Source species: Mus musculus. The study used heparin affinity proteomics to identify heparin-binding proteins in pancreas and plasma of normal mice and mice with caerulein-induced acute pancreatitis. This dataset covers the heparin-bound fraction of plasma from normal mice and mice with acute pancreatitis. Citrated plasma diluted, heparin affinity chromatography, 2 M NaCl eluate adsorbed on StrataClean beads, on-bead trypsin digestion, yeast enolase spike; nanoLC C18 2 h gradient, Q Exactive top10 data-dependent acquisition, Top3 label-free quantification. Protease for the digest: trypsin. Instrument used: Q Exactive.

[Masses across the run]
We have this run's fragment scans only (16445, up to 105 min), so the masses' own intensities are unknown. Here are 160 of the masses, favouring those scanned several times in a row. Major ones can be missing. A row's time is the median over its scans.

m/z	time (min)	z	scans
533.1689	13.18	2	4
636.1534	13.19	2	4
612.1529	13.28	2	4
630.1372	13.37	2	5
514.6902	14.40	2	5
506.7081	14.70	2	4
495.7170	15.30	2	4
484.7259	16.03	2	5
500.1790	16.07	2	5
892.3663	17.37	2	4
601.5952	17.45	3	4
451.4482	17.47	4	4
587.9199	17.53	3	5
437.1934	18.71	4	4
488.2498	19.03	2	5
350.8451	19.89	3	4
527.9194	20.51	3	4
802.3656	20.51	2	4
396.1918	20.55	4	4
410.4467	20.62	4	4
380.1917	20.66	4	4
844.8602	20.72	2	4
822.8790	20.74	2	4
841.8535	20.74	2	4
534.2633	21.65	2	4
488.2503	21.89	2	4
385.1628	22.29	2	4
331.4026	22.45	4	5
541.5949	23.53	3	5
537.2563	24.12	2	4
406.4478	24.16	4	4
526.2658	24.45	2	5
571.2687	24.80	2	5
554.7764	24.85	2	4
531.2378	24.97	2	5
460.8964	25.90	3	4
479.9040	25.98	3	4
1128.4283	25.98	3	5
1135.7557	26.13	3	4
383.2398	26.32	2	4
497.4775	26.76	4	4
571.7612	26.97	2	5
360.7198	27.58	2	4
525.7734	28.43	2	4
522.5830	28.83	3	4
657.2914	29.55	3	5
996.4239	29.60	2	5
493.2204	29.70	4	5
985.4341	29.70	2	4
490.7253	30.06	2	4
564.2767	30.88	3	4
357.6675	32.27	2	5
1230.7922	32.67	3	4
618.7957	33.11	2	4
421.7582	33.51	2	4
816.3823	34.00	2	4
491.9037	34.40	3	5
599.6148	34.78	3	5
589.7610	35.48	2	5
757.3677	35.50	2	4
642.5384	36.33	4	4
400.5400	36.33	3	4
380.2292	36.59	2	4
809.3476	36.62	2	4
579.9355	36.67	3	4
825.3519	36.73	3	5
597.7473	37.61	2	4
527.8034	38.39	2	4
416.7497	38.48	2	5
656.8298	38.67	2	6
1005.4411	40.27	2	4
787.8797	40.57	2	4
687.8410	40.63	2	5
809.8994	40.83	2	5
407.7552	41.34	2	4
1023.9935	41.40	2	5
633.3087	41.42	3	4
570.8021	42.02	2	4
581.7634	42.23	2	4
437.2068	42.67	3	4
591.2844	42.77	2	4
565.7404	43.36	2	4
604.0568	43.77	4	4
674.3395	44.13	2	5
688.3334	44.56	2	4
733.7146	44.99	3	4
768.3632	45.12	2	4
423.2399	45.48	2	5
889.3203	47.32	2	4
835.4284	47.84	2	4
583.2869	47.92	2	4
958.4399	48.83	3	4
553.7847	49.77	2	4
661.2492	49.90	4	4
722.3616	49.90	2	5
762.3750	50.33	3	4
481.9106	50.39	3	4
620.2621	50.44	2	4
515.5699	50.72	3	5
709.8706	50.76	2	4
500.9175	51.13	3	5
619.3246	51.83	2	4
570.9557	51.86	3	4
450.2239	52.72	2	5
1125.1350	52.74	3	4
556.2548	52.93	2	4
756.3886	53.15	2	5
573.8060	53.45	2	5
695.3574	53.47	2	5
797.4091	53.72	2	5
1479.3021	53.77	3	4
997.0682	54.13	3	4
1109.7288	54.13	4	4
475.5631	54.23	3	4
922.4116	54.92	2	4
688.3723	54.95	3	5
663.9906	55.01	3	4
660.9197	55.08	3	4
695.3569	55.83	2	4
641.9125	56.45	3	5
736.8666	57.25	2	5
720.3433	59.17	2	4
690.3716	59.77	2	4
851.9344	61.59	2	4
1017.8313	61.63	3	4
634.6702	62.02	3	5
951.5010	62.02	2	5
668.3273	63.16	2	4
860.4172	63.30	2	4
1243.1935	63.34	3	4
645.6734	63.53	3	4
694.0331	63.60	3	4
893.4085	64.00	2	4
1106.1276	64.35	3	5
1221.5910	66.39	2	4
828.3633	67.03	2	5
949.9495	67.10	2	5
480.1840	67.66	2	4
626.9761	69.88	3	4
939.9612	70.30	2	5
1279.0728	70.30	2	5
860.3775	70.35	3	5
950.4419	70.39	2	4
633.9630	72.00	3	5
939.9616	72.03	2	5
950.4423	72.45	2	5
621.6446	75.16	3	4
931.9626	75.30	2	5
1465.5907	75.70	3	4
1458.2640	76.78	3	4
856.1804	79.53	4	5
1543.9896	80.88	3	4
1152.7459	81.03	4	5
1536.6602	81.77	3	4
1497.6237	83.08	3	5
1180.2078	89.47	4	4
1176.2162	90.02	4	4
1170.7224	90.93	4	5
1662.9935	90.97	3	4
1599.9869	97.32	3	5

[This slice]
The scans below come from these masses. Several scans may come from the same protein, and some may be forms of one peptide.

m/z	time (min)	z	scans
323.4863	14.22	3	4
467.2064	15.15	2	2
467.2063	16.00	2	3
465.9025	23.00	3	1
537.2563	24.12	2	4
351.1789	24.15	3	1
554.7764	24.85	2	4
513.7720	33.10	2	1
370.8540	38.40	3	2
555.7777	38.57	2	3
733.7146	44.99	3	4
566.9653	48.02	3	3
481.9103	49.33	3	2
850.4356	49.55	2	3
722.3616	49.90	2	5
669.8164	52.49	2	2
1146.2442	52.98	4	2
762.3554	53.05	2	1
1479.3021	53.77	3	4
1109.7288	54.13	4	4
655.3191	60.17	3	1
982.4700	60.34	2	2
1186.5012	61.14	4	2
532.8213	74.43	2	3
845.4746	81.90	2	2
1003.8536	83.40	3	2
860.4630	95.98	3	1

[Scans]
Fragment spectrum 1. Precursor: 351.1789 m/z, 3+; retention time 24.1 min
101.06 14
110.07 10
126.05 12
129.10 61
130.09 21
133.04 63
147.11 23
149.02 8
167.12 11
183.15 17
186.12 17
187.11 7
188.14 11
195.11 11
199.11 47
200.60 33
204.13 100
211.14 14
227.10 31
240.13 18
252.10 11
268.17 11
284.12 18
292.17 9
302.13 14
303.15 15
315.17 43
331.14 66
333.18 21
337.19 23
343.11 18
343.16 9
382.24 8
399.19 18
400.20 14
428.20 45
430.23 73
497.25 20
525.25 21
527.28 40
Labelled peaks: y1 +K 147.11, y2 +G 204.13, y3 +E 333.18, y4 +P 430.23, y5 +P 527.28, b3 +LGC[Carbamidomethyl] 331.14, b4 +P 428.20, b5 +P 525.25, y1-18 129.10, y1-17 130.09, y2-18 186.12, y2-17 187.11, y3-18 315.17, a3 303.15, a4 400.20, a5 497.25, int(PP-28) 167.12, int(PP) 195.11, int(PE-28) 199.11, int(PE) 227.10, int(PEG) 284.12, int(PPP) 292.17, Imm-C(cam) 133.04
Top candidate: LGC[Carbamidomethyl]PPPPEGK
Est. probability: 0.99

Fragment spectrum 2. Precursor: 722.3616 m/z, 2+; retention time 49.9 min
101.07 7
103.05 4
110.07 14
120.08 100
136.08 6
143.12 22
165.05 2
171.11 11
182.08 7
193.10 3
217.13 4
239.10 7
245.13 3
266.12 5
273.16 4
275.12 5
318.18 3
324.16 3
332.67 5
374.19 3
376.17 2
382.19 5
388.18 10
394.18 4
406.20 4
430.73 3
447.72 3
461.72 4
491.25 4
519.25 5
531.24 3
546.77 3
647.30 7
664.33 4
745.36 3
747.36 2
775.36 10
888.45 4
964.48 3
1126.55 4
Labelled peaks: y1 +Y 182.08, y2 +G 239.10, y6 745.36, y9 +PFH 1126.55, b2 +GL 171.11, b3 +F 318.18, b8 964.48, b9(2+) +Q 546.77, a2 143.12, int(FP-28) 217.13, int(FP) 245.13, int(HQ) 266.12, int(HH) 275.12, int(PFH) 382.19, int(HQQ) 394.18, int(PFHH) 519.25, int(HHQQ) 531.24, int(PFHHQ) 647.30, int(PFHHQQ) 775.36, Imm-Q 101.07, Imm-H 110.07, Imm-F 120.08, Imm-Y 136.08
Top candidate: GLFPFHHQQIGY
Est. probability: 0.99

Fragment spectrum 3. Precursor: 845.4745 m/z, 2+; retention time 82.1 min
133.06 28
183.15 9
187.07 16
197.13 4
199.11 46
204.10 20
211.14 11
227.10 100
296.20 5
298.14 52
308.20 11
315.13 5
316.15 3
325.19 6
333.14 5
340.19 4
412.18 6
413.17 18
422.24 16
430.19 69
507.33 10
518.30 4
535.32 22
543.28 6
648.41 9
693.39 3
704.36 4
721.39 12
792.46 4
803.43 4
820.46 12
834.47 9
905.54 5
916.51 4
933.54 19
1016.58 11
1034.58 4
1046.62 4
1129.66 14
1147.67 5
Labelled peaks: y1 +N 133.06, y2 +A 204.10, y3 +E 333.14, y4 +P 430.19, y5 +L 543.28, b2 +LP 211.14, b3 +P 308.20, b5 +LN 535.32, b6 +I 648.41, b8 +GE 834.47, b9 +V 933.54, b10 +L 1046.62, b11 +T 1147.67, y2-17 187.07, y3-18 315.13, y4-18 412.18, y4-17 413.17, b5-17 518.30, b9-17 916.51, b11-18 1129.66, a2 183.15, a5 507.33, a9 905.54, int(PE-28) 199.11, int(PE) 227.10, int(PEA) 298.14, int(PLN) 325.19, int(LPE) 340.19, int(PPLN) 422.24
Top candidate: LPPLNIGEVLTLPEAN
Est. probability: 0.99

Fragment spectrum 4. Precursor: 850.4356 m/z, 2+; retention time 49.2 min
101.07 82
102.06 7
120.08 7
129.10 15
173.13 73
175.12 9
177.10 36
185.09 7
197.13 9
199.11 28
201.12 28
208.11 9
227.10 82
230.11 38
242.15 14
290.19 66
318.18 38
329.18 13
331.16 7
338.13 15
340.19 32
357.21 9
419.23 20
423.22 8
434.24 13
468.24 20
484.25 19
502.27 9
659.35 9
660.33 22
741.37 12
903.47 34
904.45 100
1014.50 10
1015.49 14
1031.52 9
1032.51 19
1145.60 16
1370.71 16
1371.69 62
Labelled peaks: y1 +R 175.12, y4 +TAS 434.24, y6 +PQ[Deamidated] 660.33, y8 +PF 904.45, y9 +Q 1032.51, y10 +I 1145.60, y12 +PE 1371.69, b2 +SL 201.12, b3 +Q 329.18, y9-18 1014.50, y9-17 1015.49, y13-18(2+) 741.37, a2 173.13, int(PEI) 340.19, int(LQPE) 468.24, Imm-Q 101.07, Imm-E 102.06, Imm-F 120.08
Top candidate: SLQPEIQPFPQ[Deamidated]TASR
Est. probability: 0.95

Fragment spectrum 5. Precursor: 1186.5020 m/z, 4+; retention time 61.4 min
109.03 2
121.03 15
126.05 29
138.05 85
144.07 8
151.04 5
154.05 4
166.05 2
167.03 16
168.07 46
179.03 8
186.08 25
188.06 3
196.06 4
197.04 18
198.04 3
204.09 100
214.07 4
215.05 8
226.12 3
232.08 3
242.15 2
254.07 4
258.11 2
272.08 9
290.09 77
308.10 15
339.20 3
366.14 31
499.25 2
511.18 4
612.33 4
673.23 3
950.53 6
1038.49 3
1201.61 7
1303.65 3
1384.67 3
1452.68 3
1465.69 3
Labelled peaks: none made
Top candidate: no confident match

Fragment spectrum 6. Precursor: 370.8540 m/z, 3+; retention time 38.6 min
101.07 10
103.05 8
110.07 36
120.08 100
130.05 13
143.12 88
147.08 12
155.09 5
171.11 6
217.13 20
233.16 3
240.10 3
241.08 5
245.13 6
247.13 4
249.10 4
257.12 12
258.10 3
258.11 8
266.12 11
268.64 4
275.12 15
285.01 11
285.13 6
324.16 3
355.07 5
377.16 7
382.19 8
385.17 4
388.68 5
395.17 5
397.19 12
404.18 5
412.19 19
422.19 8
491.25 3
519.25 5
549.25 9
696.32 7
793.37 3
Against scan 2, the neutral mass is about 333.17 Da lighter. The peaks in common include that scan's b2. Moved by the same mass: that scan's y6 to 412.19 (y3 here), y9 to 793.37 (y6 here).
Labelled peaks: y1 +Q 147.08, y3 +HQ 412.19, y4 +H 549.25, y5 +F 696.32, y6 +P 793.37, y6(2+) 397.19, b2 +GL 171.11, y1-17 130.05, y2-18 257.12, y2-17 258.11, y3-17 395.17, y6-17(2+) 388.68, a2 143.12, int(FP-28) 217.13, int(FP) 245.13, int(HH-28) 247.13, int(HQ) 266.12, int(HH) 275.12, int(FH) 285.13, int(PFH) 382.19, int(FHH) 422.19, int(PFHH) 519.25, Imm-Q 101.07, Imm-H 110.07, Imm-F 120.08
Top candidate: GLFPFHHQQ
Est. probability: 0.99

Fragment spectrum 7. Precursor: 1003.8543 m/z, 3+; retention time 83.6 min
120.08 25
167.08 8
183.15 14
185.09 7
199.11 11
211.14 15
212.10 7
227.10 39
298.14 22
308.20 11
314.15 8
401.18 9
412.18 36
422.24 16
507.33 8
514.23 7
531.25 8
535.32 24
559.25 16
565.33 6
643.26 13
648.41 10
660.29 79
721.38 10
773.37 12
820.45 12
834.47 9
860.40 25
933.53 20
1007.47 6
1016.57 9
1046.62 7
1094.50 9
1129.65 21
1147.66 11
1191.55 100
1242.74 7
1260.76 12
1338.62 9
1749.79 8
Compared with scan 3, this peptide measures about 1319.61 Da heavier. Recurring here: scan 3's b2, b3, b5, b6, b8, b9, b10 and b11. Shifted by that mass: scan 3's y4 to 1749.79 (y15 here).
Labelled peaks: y5 660.29, y6 +L 773.37, y7 +S 860.40, y8 +F 1007.47, y9 +S 1094.50, y10 +P 1191.55, y11 +F 1338.62, y15 1749.79, b2 +LP 211.14, b3 +P 308.20, b5 +LN 535.32, b6 +I 648.41, b8 +GE 834.47, b9 +V 933.53, b10 +L 1046.62, b11 +T 1147.66, b12 +L 1260.76, y5-17 643.26, b11-18 1129.65, b12-18 1242.74, a2 183.15, a5 507.33, int(PS-18) 167.08, int(PS) 185.09, int(PE-28) 199.11, int(PN) 212.10, int(PE) 227.10, int(PEA) 298.14, int(PEAN) 412.18, int(PPLN) 422.24, int(PEANF) 559.25, Imm-F 120.08
Top candidate: LPPLNIGEVLTLPEANFPSFSLPNC[Carbamidomethyl]NR
Est. probability: 0.99

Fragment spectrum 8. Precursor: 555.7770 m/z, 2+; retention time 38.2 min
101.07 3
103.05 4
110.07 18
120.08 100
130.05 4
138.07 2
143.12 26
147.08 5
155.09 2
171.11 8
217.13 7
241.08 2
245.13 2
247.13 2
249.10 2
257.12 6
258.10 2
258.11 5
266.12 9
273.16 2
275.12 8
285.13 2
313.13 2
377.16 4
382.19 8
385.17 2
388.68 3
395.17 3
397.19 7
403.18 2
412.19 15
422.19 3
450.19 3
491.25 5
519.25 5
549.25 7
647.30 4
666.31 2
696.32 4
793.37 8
The same neutral mass as scan 6, in a different charge state and at about the same time. The peaks in common include that scan's b2, y1, y3, y4, y5, y6 and y6(2+).
Labelled peaks: y1 +Q 147.08, y3 +HQ 412.19, y4 +H 549.25, y5 +F 696.32, y6 +P 793.37, y6(2+) 397.19, b2 +GL 171.11, y1-17 130.05, y2-18 257.12, y2-17 258.11, y3-17 395.17, y6-17(2+) 388.68, a2 143.12, int(FP-28) 217.13, int(FP) 245.13, int(HH-28) 247.13, int(HQ) 266.12, int(HH) 275.12, int(FH) 285.13, int(PFH) 382.19, int(HHQ) 403.18, int(FHH) 422.19, int(PFHH) 519.25, int(PFHHQ) 647.30, Imm-Q 101.07, Imm-H 110.07, Imm-F 120.08
Top candidate: GLFPFHHQQ
Est. probability: 0.99

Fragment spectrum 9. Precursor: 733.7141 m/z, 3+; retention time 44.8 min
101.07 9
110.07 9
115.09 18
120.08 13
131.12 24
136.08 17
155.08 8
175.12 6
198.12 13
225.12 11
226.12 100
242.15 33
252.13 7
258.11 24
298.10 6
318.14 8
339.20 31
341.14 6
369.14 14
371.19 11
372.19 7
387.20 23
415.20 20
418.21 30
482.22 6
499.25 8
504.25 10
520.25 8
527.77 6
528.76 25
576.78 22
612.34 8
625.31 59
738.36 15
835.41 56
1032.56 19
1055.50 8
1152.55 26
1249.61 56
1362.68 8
Labelled peaks: y1 +R 175.12, y5 504.25, y7 +PH 738.36, y8 +P 835.41, y8(2+) 418.21, y10 +GY 1055.50, y11 +P 1152.55, y11(2+) 576.78, y12 +P 1249.61, y12(2+) 625.31, y13 +L 1362.68, b2 +LQ 242.15, b3 +E 371.19, b5 +GA 499.25, b6 +L 612.34, b2-17 225.12, b5-17 482.22, int(PG) 155.08, int(PQ-28) 198.12, int(PQ) 226.12, int(PPG) 252.13, int(QE) 258.11, int(PGY) 318.14, int(LPQ) 339.20, int(PPGY) 415.20, Imm-Q 101.07, Imm-H 110.07, Imm-Y 136.08
Top candidate: LQEGALPQLPPGYPPHSGANR
Est. probability: 0.99

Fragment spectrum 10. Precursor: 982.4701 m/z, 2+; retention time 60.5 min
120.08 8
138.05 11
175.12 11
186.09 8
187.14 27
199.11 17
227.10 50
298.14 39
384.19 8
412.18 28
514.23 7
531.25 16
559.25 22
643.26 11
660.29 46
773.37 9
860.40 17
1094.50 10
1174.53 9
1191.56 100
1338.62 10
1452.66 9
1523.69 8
Against scan 7, this peptide measures about 1045.62 Da lighter. Shared peaks include scan 7's y5, y7, y9 and y11.
Labelled peaks: y1 +R 175.12, y5 660.29, y7 +SL 860.40, y9 +SF 1094.50, y11 +FP 1338.62, y12 +N 1452.66, y13 +A 1523.69, b7 773.37, b11 1191.56, y5-17 643.26, b11-17 1174.53, a2 187.14, int(AN) 186.09, int(PE-28) 199.11, int(PE) 227.10, int(PEA) 298.14, int(PEAN) 412.18, int(PEANF) 559.25, Imm-F 120.08
Top candidate: TLPEANFPSFSLPNC[Carbamidomethyl]NR
Est. probability: 0.98

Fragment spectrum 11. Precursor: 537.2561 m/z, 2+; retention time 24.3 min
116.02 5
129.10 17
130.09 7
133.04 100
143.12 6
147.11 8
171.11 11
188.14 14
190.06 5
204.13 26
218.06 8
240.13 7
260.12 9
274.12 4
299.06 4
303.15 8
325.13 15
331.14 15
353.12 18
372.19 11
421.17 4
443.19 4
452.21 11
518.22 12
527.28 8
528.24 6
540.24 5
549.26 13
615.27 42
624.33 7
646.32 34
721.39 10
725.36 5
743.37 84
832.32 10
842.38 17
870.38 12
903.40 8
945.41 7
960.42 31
Compared with scan 1, this peptide measures about 21.98 Da heavier. Shared peaks include scan 1's b3, y1 and y2. Moved by the same mass: that scan's y4 to 452.21, y5 to 549.26.
Labelled peaks: y1 +K 147.11, y2 +G 204.13, y4 +PE[Cation:Na] 452.21, y5 +P 549.26, y6 +P 646.32, y7 +P 743.37, y7(2+) 372.19, y8 +C[Carbamidomethyl] 903.40, y9 +G 960.42, b2 +LG 171.11, b3 +C[Carbamidomethyl] 331.14, b8 870.38, y1-18 129.10, y1-17 130.09, y7-18 725.36, y8-18(2+) 443.19, a2 143.12, a3 303.15, a8 842.38, int(GC[Carbamidomethyl]-28) 190.06, int(GC[Carbamidomethyl]) 218.06, int(PPPPE[Cation:Na]) 540.24, Imm-C(cam) 133.04
Top candidate: LGC[Carbamidomethyl]PPPPEGK plus a sodium ion in place of a proton (+21.982 Da), site not determined
Est. probability: 0.90

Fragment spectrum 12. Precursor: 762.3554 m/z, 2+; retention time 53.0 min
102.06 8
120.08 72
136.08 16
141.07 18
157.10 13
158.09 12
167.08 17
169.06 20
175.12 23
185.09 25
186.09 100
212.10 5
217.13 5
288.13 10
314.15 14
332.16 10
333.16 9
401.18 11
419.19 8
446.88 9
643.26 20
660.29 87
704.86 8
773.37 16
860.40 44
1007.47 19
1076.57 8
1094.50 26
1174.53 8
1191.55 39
Relative to scan 10, this peptide measures about 440.23 Da lighter. Shared peaks include that scan's y1, y5, y7 and y9.
Labelled peaks: y1 +R 175.12, y5 660.29, y6 +L 773.37, y7 +S 860.40, y8 +F 1007.47, y9 +S 1094.50, y10 +P 1191.55, b2 +AN 186.09, b3 +F 333.16, y5-17 643.26, y10-17 1174.53, b2-17 169.06, a2 158.09, int(PS-28) 157.10, int(PS-18) 167.08, int(PS) 185.09, int(PN) 212.10, int(FPS-18) 314.15, int(FPS) 332.16, int(PSFS) 419.19, Imm-F 120.08
Top candidate: ANFPSFSLPNC[Carbamidomethyl]NR
Est. probability: 0.99

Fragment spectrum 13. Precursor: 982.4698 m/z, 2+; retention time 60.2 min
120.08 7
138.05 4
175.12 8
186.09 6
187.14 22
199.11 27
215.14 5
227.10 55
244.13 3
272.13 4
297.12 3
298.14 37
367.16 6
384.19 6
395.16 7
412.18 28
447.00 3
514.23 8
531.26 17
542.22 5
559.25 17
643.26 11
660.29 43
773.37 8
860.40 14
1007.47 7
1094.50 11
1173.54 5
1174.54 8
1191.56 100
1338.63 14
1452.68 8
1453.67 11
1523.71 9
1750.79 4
Same precursor as scan 10 and at about the same time. The peaks in common include that scan's b11, y1, y5, y7, y9, y11, y12 and y13.
Labelled peaks: y1 +R 175.12, y5 660.29, y7 +SL 860.40, y8 +F 1007.47, y9 +S 1094.50, y11 +FP 1338.63, y12 +N 1452.68, y13 +A 1523.71, b2 +TL 215.14, b7 773.37, b11 1191.56, y2-17 272.13, y5-17 643.26, b11-18 1173.54, b11-17 1174.54, a2 187.14, int(AN) 186.09, int(PE-28) 199.11, int(PE) 227.10, int(PEA) 298.14, int(PEAN) 412.18, int(PEANF) 559.25, Imm-F 120.08, y12 13C 1453.67
Top candidate: TLPEANFPSFSLPNC[Carbamidomethyl]NR
Est. probability: 0.99

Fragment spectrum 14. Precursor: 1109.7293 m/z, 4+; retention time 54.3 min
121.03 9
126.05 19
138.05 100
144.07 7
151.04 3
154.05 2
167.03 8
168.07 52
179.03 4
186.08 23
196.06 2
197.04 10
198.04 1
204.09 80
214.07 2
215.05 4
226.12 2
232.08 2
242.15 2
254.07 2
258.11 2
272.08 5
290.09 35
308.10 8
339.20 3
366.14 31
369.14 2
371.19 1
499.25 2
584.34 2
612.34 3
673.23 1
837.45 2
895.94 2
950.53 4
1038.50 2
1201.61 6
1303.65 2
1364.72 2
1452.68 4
Labelled peaks: none made
Top candidate: unassigned

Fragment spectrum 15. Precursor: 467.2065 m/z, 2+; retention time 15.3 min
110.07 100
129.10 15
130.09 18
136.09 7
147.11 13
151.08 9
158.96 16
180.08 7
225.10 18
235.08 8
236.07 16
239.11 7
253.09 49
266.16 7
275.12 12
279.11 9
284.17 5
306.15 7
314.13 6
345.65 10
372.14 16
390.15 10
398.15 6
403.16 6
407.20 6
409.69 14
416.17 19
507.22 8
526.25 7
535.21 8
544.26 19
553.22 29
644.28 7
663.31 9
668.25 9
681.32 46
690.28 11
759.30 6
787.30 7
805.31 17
Labelled peaks: none made
Top candidate: unidentified

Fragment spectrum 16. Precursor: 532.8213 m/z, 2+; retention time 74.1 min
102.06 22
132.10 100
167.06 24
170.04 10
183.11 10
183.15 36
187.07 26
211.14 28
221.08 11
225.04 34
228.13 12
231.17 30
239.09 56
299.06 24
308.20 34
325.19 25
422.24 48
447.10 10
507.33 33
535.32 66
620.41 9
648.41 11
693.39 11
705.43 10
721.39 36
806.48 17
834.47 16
Against scan 3, the neutral mass is about 625.31 Da lighter. The peaks in common include that scan's b2, b3, b5, b6 and b8.
Labelled peaks: y1 +L 132.10, y2 +V 231.17, b2 +LP 211.14, b3 +P 308.20, b5 +LN 535.32, b6 +I 648.41, b7 +G 705.43, b8 +E 834.47, a2 183.15, a5 507.33, a6 620.41, a8 806.48, int(GE) 187.07, int(LN) 228.13, int(PLN) 325.19, int(PPLN) 422.24, Imm-E 102.06
Top candidate: LPPLNIGEVL
Est. probability: 0.99

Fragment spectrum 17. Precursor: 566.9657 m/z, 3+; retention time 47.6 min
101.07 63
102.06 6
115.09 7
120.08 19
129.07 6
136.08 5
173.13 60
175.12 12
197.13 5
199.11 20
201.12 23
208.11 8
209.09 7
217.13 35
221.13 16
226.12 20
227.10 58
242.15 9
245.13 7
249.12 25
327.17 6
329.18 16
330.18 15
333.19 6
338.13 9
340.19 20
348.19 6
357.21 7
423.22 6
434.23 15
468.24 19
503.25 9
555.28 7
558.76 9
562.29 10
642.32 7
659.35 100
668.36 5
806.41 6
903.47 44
Relative to scan 4, the neutral mass is about 0.98 Da lighter. The peaks in common include that scan's b2, b3, y1 and y4. Moved by the same mass: that scan's y6 to 659.35, y8 to 903.47.
Labelled peaks: y1 +R 175.12, y3 +AS 333.19, y4 +T 434.23, y5 +Q 562.29, y6 +P 659.35, y6(2+) 330.18, y7 +F 806.41, y8 +P 903.47, b2 +SL 201.12, b3 +Q 329.18, b5 +PE 555.28, b6 +I 668.36, y2-17 245.13, y6-17 642.32, a2 173.13, int(PE-28) 199.11, int(PE-18) 209.09, int(QP) 226.12, int(PE) 227.10, int(LQ) 242.15, int(PQT) 327.17, int(PEI) 340.19, int(LQPE) 468.24, Imm-Q 101.07, Imm-E 102.06, Imm-F 120.08
Top candidate: SLQPEIQPFPQTASR
Est. probability: 0.99

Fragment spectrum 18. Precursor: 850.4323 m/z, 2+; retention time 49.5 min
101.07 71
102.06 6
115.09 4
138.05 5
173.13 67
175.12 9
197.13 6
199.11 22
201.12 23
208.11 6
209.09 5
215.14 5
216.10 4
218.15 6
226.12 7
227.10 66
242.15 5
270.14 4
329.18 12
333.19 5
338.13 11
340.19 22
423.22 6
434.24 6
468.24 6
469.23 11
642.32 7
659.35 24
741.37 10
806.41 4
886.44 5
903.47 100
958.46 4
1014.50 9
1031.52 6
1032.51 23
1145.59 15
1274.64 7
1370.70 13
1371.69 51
The same precursor as scan 4 and at about the same time. A modification may sit on another residue here, which would move the fragments between the two sites. The peaks in common include that scan's b2, b3, y1, y4, y9, y10 and y12.
Labelled peaks: y1 +R 175.12, y3 +AS 333.19, y4 +T 434.24, y6 +PQ 659.35, y7 +F 806.41, y8 +P 903.47, y9 +Q[Deamidated] 1032.51, y10 +I 1145.59, y11 +E 1274.64, y12 +P 1371.69, b2 +SL 201.12, b3 +Q 329.18, y6-17 642.32, y8-17 886.44, y9-18 1014.50, y13-18(2+) 741.37, a2 173.13, int(PE-28) 199.11, int(PE-18) 209.09, int(QP) 226.12, int(PE) 227.10, int(LQ) 242.15, int(PEI) 340.19, int(LQPE) 468.24, int(PEIQ[Deamidated]) 469.23, Imm-Q 101.07, Imm-E 102.06
Top candidate: SLQPEIQ[Deamidated]PFPQTASR
Est. probability: 0.99

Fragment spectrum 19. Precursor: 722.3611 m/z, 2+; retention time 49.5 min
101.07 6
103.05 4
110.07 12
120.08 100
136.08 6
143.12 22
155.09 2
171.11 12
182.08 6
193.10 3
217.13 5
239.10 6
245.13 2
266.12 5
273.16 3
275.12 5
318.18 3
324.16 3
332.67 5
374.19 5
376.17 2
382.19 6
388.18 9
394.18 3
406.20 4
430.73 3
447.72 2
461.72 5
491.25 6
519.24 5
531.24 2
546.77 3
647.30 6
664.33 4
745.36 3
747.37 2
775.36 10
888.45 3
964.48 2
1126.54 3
Same precursor as scan 2 and at about the same time. The peaks in common include that scan's b2, b3, b8, b9(2+), y1, y2, y6 and y9.
Labelled peaks: y1 +Y 182.08, y2 +G 239.10, y6 745.36, y9 +PFH 1126.54, b2 +GL 171.11, b3 +F 318.18, b8 964.48, b9(2+) +Q 546.77, a2 143.12, int(FP-28) 217.13, int(FP) 245.13, int(HQ) 266.12, int(HH) 275.12, int(PFH) 382.19, int(HQQ) 394.18, int(PFHH) 519.24, int(HHQQ) 531.24, int(PFHHQ) 647.30, int(PFHHQQ) 775.36, Imm-Q 101.07, Imm-H 110.07, Imm-F 120.08, Imm-Y 136.08
Top candidate: GLFPFHHQQIGY
Est. probability: 0.99

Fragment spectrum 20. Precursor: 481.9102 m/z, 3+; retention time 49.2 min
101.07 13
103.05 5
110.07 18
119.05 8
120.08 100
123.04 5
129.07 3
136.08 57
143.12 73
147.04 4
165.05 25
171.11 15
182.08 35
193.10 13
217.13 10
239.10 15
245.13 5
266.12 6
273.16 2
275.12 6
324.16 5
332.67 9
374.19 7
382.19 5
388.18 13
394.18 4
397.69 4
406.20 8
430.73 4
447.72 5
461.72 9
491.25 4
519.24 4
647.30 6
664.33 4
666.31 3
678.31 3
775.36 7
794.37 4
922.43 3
Labelled peaks: y1 +Y 182.08, y2 +G 239.10, b2 +GL 171.11, a2 143.12, int(FP-28) 217.13, int(FP) 245.13, int(HQ) 266.12, int(HH) 275.12, int(PFH) 382.19, int(HQQ) 394.18, int(PFHH) 519.24, int(PFHHQ) 647.30, int(PFHHQQ) 775.36, Imm-Q 101.07, Imm-H 110.07, Imm-F 120.08, Imm-Y 136.08
Top candidate: GLFPFHHQQIGY
Est. probability: 0.35

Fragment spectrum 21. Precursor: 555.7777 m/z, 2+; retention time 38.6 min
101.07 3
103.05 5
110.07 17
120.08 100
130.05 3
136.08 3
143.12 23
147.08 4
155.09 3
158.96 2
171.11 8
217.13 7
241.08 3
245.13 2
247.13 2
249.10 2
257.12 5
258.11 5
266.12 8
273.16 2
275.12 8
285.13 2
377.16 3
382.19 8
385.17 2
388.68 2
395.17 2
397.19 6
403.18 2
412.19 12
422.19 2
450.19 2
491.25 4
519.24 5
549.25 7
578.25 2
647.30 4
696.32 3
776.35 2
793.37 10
The same neutral mass as scan 6, at another charge and at about the same time. Shared peaks include scan 6's b2, y1, y3, y4, y5, y6 and y6(2+).
Labelled peaks: y1 +Q 147.08, y3 +HQ 412.19, y4 +H 549.25, y5 +F 696.32, y6 +P 793.37, y6(2+) 397.19, b2 +GL 171.11, y1-17 130.05, y2-18 257.12, y2-17 258.11, y3-17 395.17, y6-17 776.35, y6-17(2+) 388.68, a2 143.12, int(FP-28) 217.13, int(FP) 245.13, int(HH-28) 247.13, int(HQ) 266.12, int(HH) 275.12, int(FH) 285.13, int(PFH) 382.19, int(HHQ) 403.18, int(FHH) 422.19, int(PFHH) 519.24, int(PFHHQ) 647.30, Imm-Q 101.07, Imm-H 110.07, Imm-F 120.08
Top candidate: GLFPFHHQQ
Est. probability: 0.99

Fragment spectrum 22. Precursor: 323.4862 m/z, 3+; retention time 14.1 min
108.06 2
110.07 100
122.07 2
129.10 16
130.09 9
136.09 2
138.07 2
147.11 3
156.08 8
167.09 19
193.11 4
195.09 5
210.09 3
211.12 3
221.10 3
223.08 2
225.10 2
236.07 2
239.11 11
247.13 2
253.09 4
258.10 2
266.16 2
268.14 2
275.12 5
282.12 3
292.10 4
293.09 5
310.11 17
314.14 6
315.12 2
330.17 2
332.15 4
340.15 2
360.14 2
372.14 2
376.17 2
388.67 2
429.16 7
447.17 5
Labelled peaks: none made
Top candidate: none found

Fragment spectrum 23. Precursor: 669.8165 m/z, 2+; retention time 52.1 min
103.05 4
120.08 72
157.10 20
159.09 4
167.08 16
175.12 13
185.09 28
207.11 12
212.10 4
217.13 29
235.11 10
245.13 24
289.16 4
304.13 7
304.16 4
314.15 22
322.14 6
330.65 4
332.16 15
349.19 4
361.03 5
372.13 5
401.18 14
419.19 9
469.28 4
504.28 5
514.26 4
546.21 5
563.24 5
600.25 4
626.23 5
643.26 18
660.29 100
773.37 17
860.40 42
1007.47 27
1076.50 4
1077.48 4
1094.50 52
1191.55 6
Compared with scan 12, the neutral mass is about 185.08 Da lighter. The peaks in common include scan 12's y1, y5, y6, y7, y8, y9 and y10.
Labelled peaks: y1 +R 175.12, y2 +N 289.16, y4 +NC[Carbamidomethyl] 563.24, y5 +P 660.29, y5(2+) 330.65, y6 +L 773.37, y7 +S 860.40, y8 +F 1007.47, y9 +S 1094.50, y10 +P 1191.55, b2 +FP 245.13, b3 +S 332.16, y4-17 546.21, y5-17 643.26, y9-18 1076.50, y9-17 1077.48, b3-18 314.15, a2 217.13, a3 304.16, int(PS-28) 157.10, int(PS-18) 167.08, int(PS) 185.09, int(SF-28) 207.11, int(PN) 212.10, int(SF) 235.11, int(SFS-18) 304.13, int(SFS) 322.14, int(PNC[Carbamidomethyl]) 372.13, int(PSFS) 419.19, Imm-F 120.08
Top candidate: FPSFSLPNC[Carbamidomethyl]NR
Est. probability: 0.99

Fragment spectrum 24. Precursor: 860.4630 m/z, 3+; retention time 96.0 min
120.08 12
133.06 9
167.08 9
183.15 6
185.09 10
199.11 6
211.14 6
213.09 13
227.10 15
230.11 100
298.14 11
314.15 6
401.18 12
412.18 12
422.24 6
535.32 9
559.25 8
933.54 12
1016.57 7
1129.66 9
Compared with scan 7, the neutral mass is about 430.17 Da lighter. Recurring here: scan 7's b2, b5 and b9. Moved by the same mass: that scan's y5 to 230.11 (y2 here).
Labelled peaks: y1 +N 133.06, y2 +P 230.11, b2 +LP 211.14, b5 +PLN 535.32, b9 933.54, y2-17 213.09, b11-18 1129.66, a2 183.15, int(PS-18) 167.08, int(PS) 185.09, int(PE-28) 199.11, int(PE) 227.10, int(PEA) 298.14, int(PEAN) 412.18, int(PPLN) 422.24, int(PEANF) 559.25, Imm-F 120.08
Top candidate: LPPLNIGEVLTLPEANFPSFSLPN
Est. probability: 0.60

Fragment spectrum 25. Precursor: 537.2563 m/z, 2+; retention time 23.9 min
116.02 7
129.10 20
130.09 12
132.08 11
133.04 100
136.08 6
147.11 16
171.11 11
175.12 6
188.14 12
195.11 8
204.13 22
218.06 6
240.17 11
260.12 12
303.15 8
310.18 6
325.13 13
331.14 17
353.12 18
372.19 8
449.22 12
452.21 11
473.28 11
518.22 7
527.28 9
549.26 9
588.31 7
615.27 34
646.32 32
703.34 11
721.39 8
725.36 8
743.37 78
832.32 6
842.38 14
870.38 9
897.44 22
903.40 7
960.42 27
Same precursor as scan 11 and at about the same time. Shared peaks include that scan's y2, y4, y5, y6, y7, y7(2+), y8 and y9.
Labelled peaks: y1 +K 147.11, y2 +G 204.13, y4 +PE[Cation:Na] 452.21, y5 +P 549.26, y6 +P 646.32, y7 +P 743.37, y7(2+) 372.19, y8 +C[Carbamidomethyl] 903.40, y9 +G 960.42, b2 +LG 171.11, b3 +C[Carbamidomethyl] 331.14, b8 870.38, y1-18 129.10, y1-17 130.09, y7-18 725.36, a3 303.15, a8 842.38, int(PP) 195.11, int(GC[Carbamidomethyl]) 218.06, Imm-C(cam) 133.04
Top candidate: LGC[Carbamidomethyl]PPPPEGK with a sodium ion in place of a proton (+21.982 Da); the site is not settled
Est. probability: 0.90

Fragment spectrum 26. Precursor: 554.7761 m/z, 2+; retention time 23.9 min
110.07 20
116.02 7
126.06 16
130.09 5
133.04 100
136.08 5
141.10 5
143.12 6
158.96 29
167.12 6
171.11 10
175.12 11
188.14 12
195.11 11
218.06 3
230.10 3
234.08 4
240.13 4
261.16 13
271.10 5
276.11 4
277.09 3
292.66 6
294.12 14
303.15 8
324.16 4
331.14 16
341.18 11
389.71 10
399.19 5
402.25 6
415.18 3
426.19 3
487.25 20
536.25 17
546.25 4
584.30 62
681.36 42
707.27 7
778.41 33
Labelled peaks: y4 487.25, y5 +P 584.30, y5(2+) 292.66, y6 +P 681.36, y6(2+) 341.18, y7 +P 778.41, y7(2+) 389.71, b2 +LG 171.11, b3 +C[Carbamidomethyl] 331.14, y1-17 130.09, a2 143.12, a3 303.15, int(PP-28) 167.12, int(PP) 195.11, int(GC[Carbamidomethyl]) 218.06, Imm-C(cam) 133.04
Top candidate: LGC[Carbamidomethyl]PPPPE[Carbamidomethyl]GK
Est. probability: 0.35
Other candidates: LGC[Carbamidomethyl]PPPPEGK[Carbamidomethyl] [0.10]
Localization is not certain.

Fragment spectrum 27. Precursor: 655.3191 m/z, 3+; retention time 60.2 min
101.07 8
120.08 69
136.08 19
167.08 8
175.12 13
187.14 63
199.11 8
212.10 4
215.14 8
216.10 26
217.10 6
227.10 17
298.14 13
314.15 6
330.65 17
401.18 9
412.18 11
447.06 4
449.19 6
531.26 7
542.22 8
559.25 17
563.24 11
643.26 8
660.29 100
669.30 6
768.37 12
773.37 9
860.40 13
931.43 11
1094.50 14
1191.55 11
The same neutral mass as scan 10, in a different charge state and at about the same time. Recurring here: scan 10's y1, y5, y7 and y9.
Labelled peaks: y1 +R 175.12, y3 +C[Carbamidomethyl]N 449.19, y4 +N 563.24, y5 +P 660.29, y5(2+) 330.65, y7 +SL 860.40, y9 +SF 1094.50, b2 +TL 215.14, y5-17 643.26, a2 187.14, int(PE-28) 199.11, int(PN) 212.10, int(PE) 227.10, int(PEA) 298.14, int(PEAN) 412.18, int(PEANF) 559.25, Imm-F 120.08
Top candidate: TLPEANFPSFSLPNC[Carbamidomethyl]NR
Est. probability: 0.90

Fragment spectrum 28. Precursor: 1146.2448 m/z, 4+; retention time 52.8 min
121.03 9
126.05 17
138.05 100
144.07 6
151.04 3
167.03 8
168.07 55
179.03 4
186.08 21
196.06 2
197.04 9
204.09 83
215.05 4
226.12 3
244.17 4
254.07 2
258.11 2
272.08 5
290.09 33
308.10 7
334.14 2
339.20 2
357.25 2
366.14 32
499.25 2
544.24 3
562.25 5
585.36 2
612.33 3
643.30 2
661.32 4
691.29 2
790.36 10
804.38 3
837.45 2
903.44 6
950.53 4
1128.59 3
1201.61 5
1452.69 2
Labelled peaks: none made
Top candidate: no reliable match

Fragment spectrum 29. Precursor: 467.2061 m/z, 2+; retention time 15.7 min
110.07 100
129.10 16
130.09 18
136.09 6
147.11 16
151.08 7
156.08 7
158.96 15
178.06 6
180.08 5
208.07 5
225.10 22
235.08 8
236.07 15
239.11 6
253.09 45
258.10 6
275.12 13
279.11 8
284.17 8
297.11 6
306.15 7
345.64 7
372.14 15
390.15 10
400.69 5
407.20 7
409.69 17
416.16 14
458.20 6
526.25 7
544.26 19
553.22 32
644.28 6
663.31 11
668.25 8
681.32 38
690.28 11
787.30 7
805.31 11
Labelled peaks: none made
Top candidate: no confident match

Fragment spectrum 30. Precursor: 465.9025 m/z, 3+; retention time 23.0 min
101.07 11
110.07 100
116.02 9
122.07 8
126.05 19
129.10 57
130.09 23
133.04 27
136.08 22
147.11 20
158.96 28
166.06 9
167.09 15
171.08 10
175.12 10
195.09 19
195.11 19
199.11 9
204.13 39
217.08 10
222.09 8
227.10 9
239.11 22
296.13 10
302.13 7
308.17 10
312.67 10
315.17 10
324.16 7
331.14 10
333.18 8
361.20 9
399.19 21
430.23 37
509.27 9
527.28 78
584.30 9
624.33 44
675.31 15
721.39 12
Against scan 1, the neutral mass is about 344.17 Da heavier. Recurring here: scan 1's y1, y2, y3, y4 and y5. Shifted by that mass: that scan's b3 to 675.31 (b6 here).
Labelled peaks: y1 +K 147.11, y2 +G 204.13, y3 +E 333.18, y3(2+) 167.09, y4 +P 430.23, y5 +P 527.28, y6 +P 624.33, y6(2+) 312.67, y7 +P 721.39, y7(2+) 361.20, b2 +TD 217.08, b6 675.31, y1-18 129.10, y1-17 130.09, y3-18 315.17, y5-18 509.27, int(PP) 195.11, int(PE-28) 199.11, int(PE) 227.10, int(PPE) 324.16, int(LGC[Carbamidomethyl]) 331.14, Imm-C(cam) 133.04
Top candidate: TDKLGC[Carbamidomethyl]PPPPEGK
Est. probability: 0.99

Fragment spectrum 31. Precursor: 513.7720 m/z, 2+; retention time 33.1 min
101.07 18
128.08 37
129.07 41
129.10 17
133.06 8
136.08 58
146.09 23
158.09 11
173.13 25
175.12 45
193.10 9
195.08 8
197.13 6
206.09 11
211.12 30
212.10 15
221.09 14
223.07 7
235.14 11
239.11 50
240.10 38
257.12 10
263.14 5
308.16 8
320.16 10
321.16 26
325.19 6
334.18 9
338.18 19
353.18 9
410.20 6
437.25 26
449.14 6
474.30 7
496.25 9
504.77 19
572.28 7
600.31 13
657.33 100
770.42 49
Labelled peaks: y1 +R 175.12, y2 +Y 338.18, y3 +V 437.25, y4 +Y 600.31, y5 +G 657.33, y6 +I 770.42, b2 +QQ 257.12, y1-17 158.09, y2-17 321.16, b2-18 239.11, b2-17 240.10, b3-17 353.18, b4-17 410.20, b5-18 572.28, a1 101.07, p-18(2+) 504.77, int(GY-28) 193.10, int(GY) 221.09, int(YV-28) 235.14, int(YV) 263.14, int(GYV) 320.16, int(IGY) 334.18, Imm-Y 136.08
Top candidate: QQIGYVYR
Est. probability: 0.99

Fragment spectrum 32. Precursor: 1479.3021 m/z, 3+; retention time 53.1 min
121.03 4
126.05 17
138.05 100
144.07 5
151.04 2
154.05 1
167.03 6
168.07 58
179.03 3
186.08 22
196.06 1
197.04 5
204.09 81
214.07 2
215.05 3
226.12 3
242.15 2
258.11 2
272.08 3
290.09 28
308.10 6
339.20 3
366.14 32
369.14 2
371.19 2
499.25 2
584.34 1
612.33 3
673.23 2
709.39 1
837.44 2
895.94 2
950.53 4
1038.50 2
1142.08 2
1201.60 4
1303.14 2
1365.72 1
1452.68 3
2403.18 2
Labelled peaks: b2 +LQ 242.15, b3 +E 371.19, b5 +GA 499.25, b6 +L 612.33, b7 +P 709.39, b8 +Q 837.44, b9 +L 950.53, a6 584.34, oxonium HexNAc fragment 138.05, oxonium HexNAc fragment 144.07, oxonium HexNAc-2H2O 168.07, oxonium HexNAc-H2O 186.08, oxonium HexNAc 204.09, oxonium NeuGc-H2O 290.09, oxonium NeuGc 308.10, oxonium HexHexNAc 366.14, Y1(2+) 1201.60, Y2(2+) 1303.14, int(PQ) 226.12, int(QE) 258.11, int(LPQ) 339.20
Top candidate: LQEGALPQLPPGYPPHSGAN[Glycan:HexNAc4Hex5NeuGc2]R
Est. probability: 0.90

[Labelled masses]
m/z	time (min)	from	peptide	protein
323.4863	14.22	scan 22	no label	-
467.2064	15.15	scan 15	no label	-
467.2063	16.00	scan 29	no label	-
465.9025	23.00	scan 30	TDKLGC[Carbamidomethyl]PPPPEGK	Hrg
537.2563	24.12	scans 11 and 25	LGC[Carbamidomethyl]PPPPEGK and a sodium ion in place of a proton (+21.982 Da), position not fixed by the fragments	Hrg
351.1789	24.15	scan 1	LGC[Carbamidomethyl]PPPPEGK	Hrg
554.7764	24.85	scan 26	LGC[Carbamidomethyl]PPPPE[Carbamidomethyl]GK (only a guess)	Hrg, if the peptide is right
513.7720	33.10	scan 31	QQIGYVYR	Hrg
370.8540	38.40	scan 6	GLFPFHHQQ	Hrg
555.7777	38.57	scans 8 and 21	GLFPFHHQQ	Hrg
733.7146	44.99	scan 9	LQEGALPQLPPGYPPHSGANR	Hrg
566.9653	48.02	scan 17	SLQPEIQPFPQTASR	Hrg
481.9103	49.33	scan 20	GLFPFHHQQIGY (only a guess)	Hrg, if the peptide is right
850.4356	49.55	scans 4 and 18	SLQPEIQ[Deamidated]PFPQTASR	Hrg
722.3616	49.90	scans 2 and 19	GLFPFHHQQIGY	Hrg
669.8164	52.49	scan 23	FPSFSLPNC[Carbamidomethyl]NR	Hrg
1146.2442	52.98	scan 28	no label	-
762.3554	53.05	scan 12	ANFPSFSLPNC[Carbamidomethyl]NR	Hrg
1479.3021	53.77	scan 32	LQEGALPQLPPGYPPHSGAN[Glycan:HexNAc4Hex5NeuGc2]R	Hrg
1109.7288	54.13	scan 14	no label	-
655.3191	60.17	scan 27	TLPEANFPSFSLPNC[Carbamidomethyl]NR	Hrg
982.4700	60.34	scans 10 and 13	TLPEANFPSFSLPNC[Carbamidomethyl]NR	Hrg
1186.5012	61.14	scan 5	no label	-
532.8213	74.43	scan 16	LPPLNIGEVL	Hrg
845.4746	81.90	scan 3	LPPLNIGEVLTLPEAN	Hrg
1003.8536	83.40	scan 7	LPPLNIGEVLTLPEANFPSFSLPNC[Carbamidomethyl]NR	Hrg
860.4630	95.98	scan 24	LPPLNIGEVLTLPEANFPSFSLPN (uncertain)	Hrg, if the peptide is right

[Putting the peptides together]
- Scans 1, 2, 3, 4, 6, 7, 8, 9, 10, 11, 12, 13, 16, 17, 18, 19, 21, 23, 25, 27, 30, 31 and 32: 13 peptides of Histidine-rich glycoprotein (Hrg, Q9ESB3). These scans cover residues 283-295, 303-323 and 446-502 of its 525 residues. Scans 20, 24 and 26 may belong here too.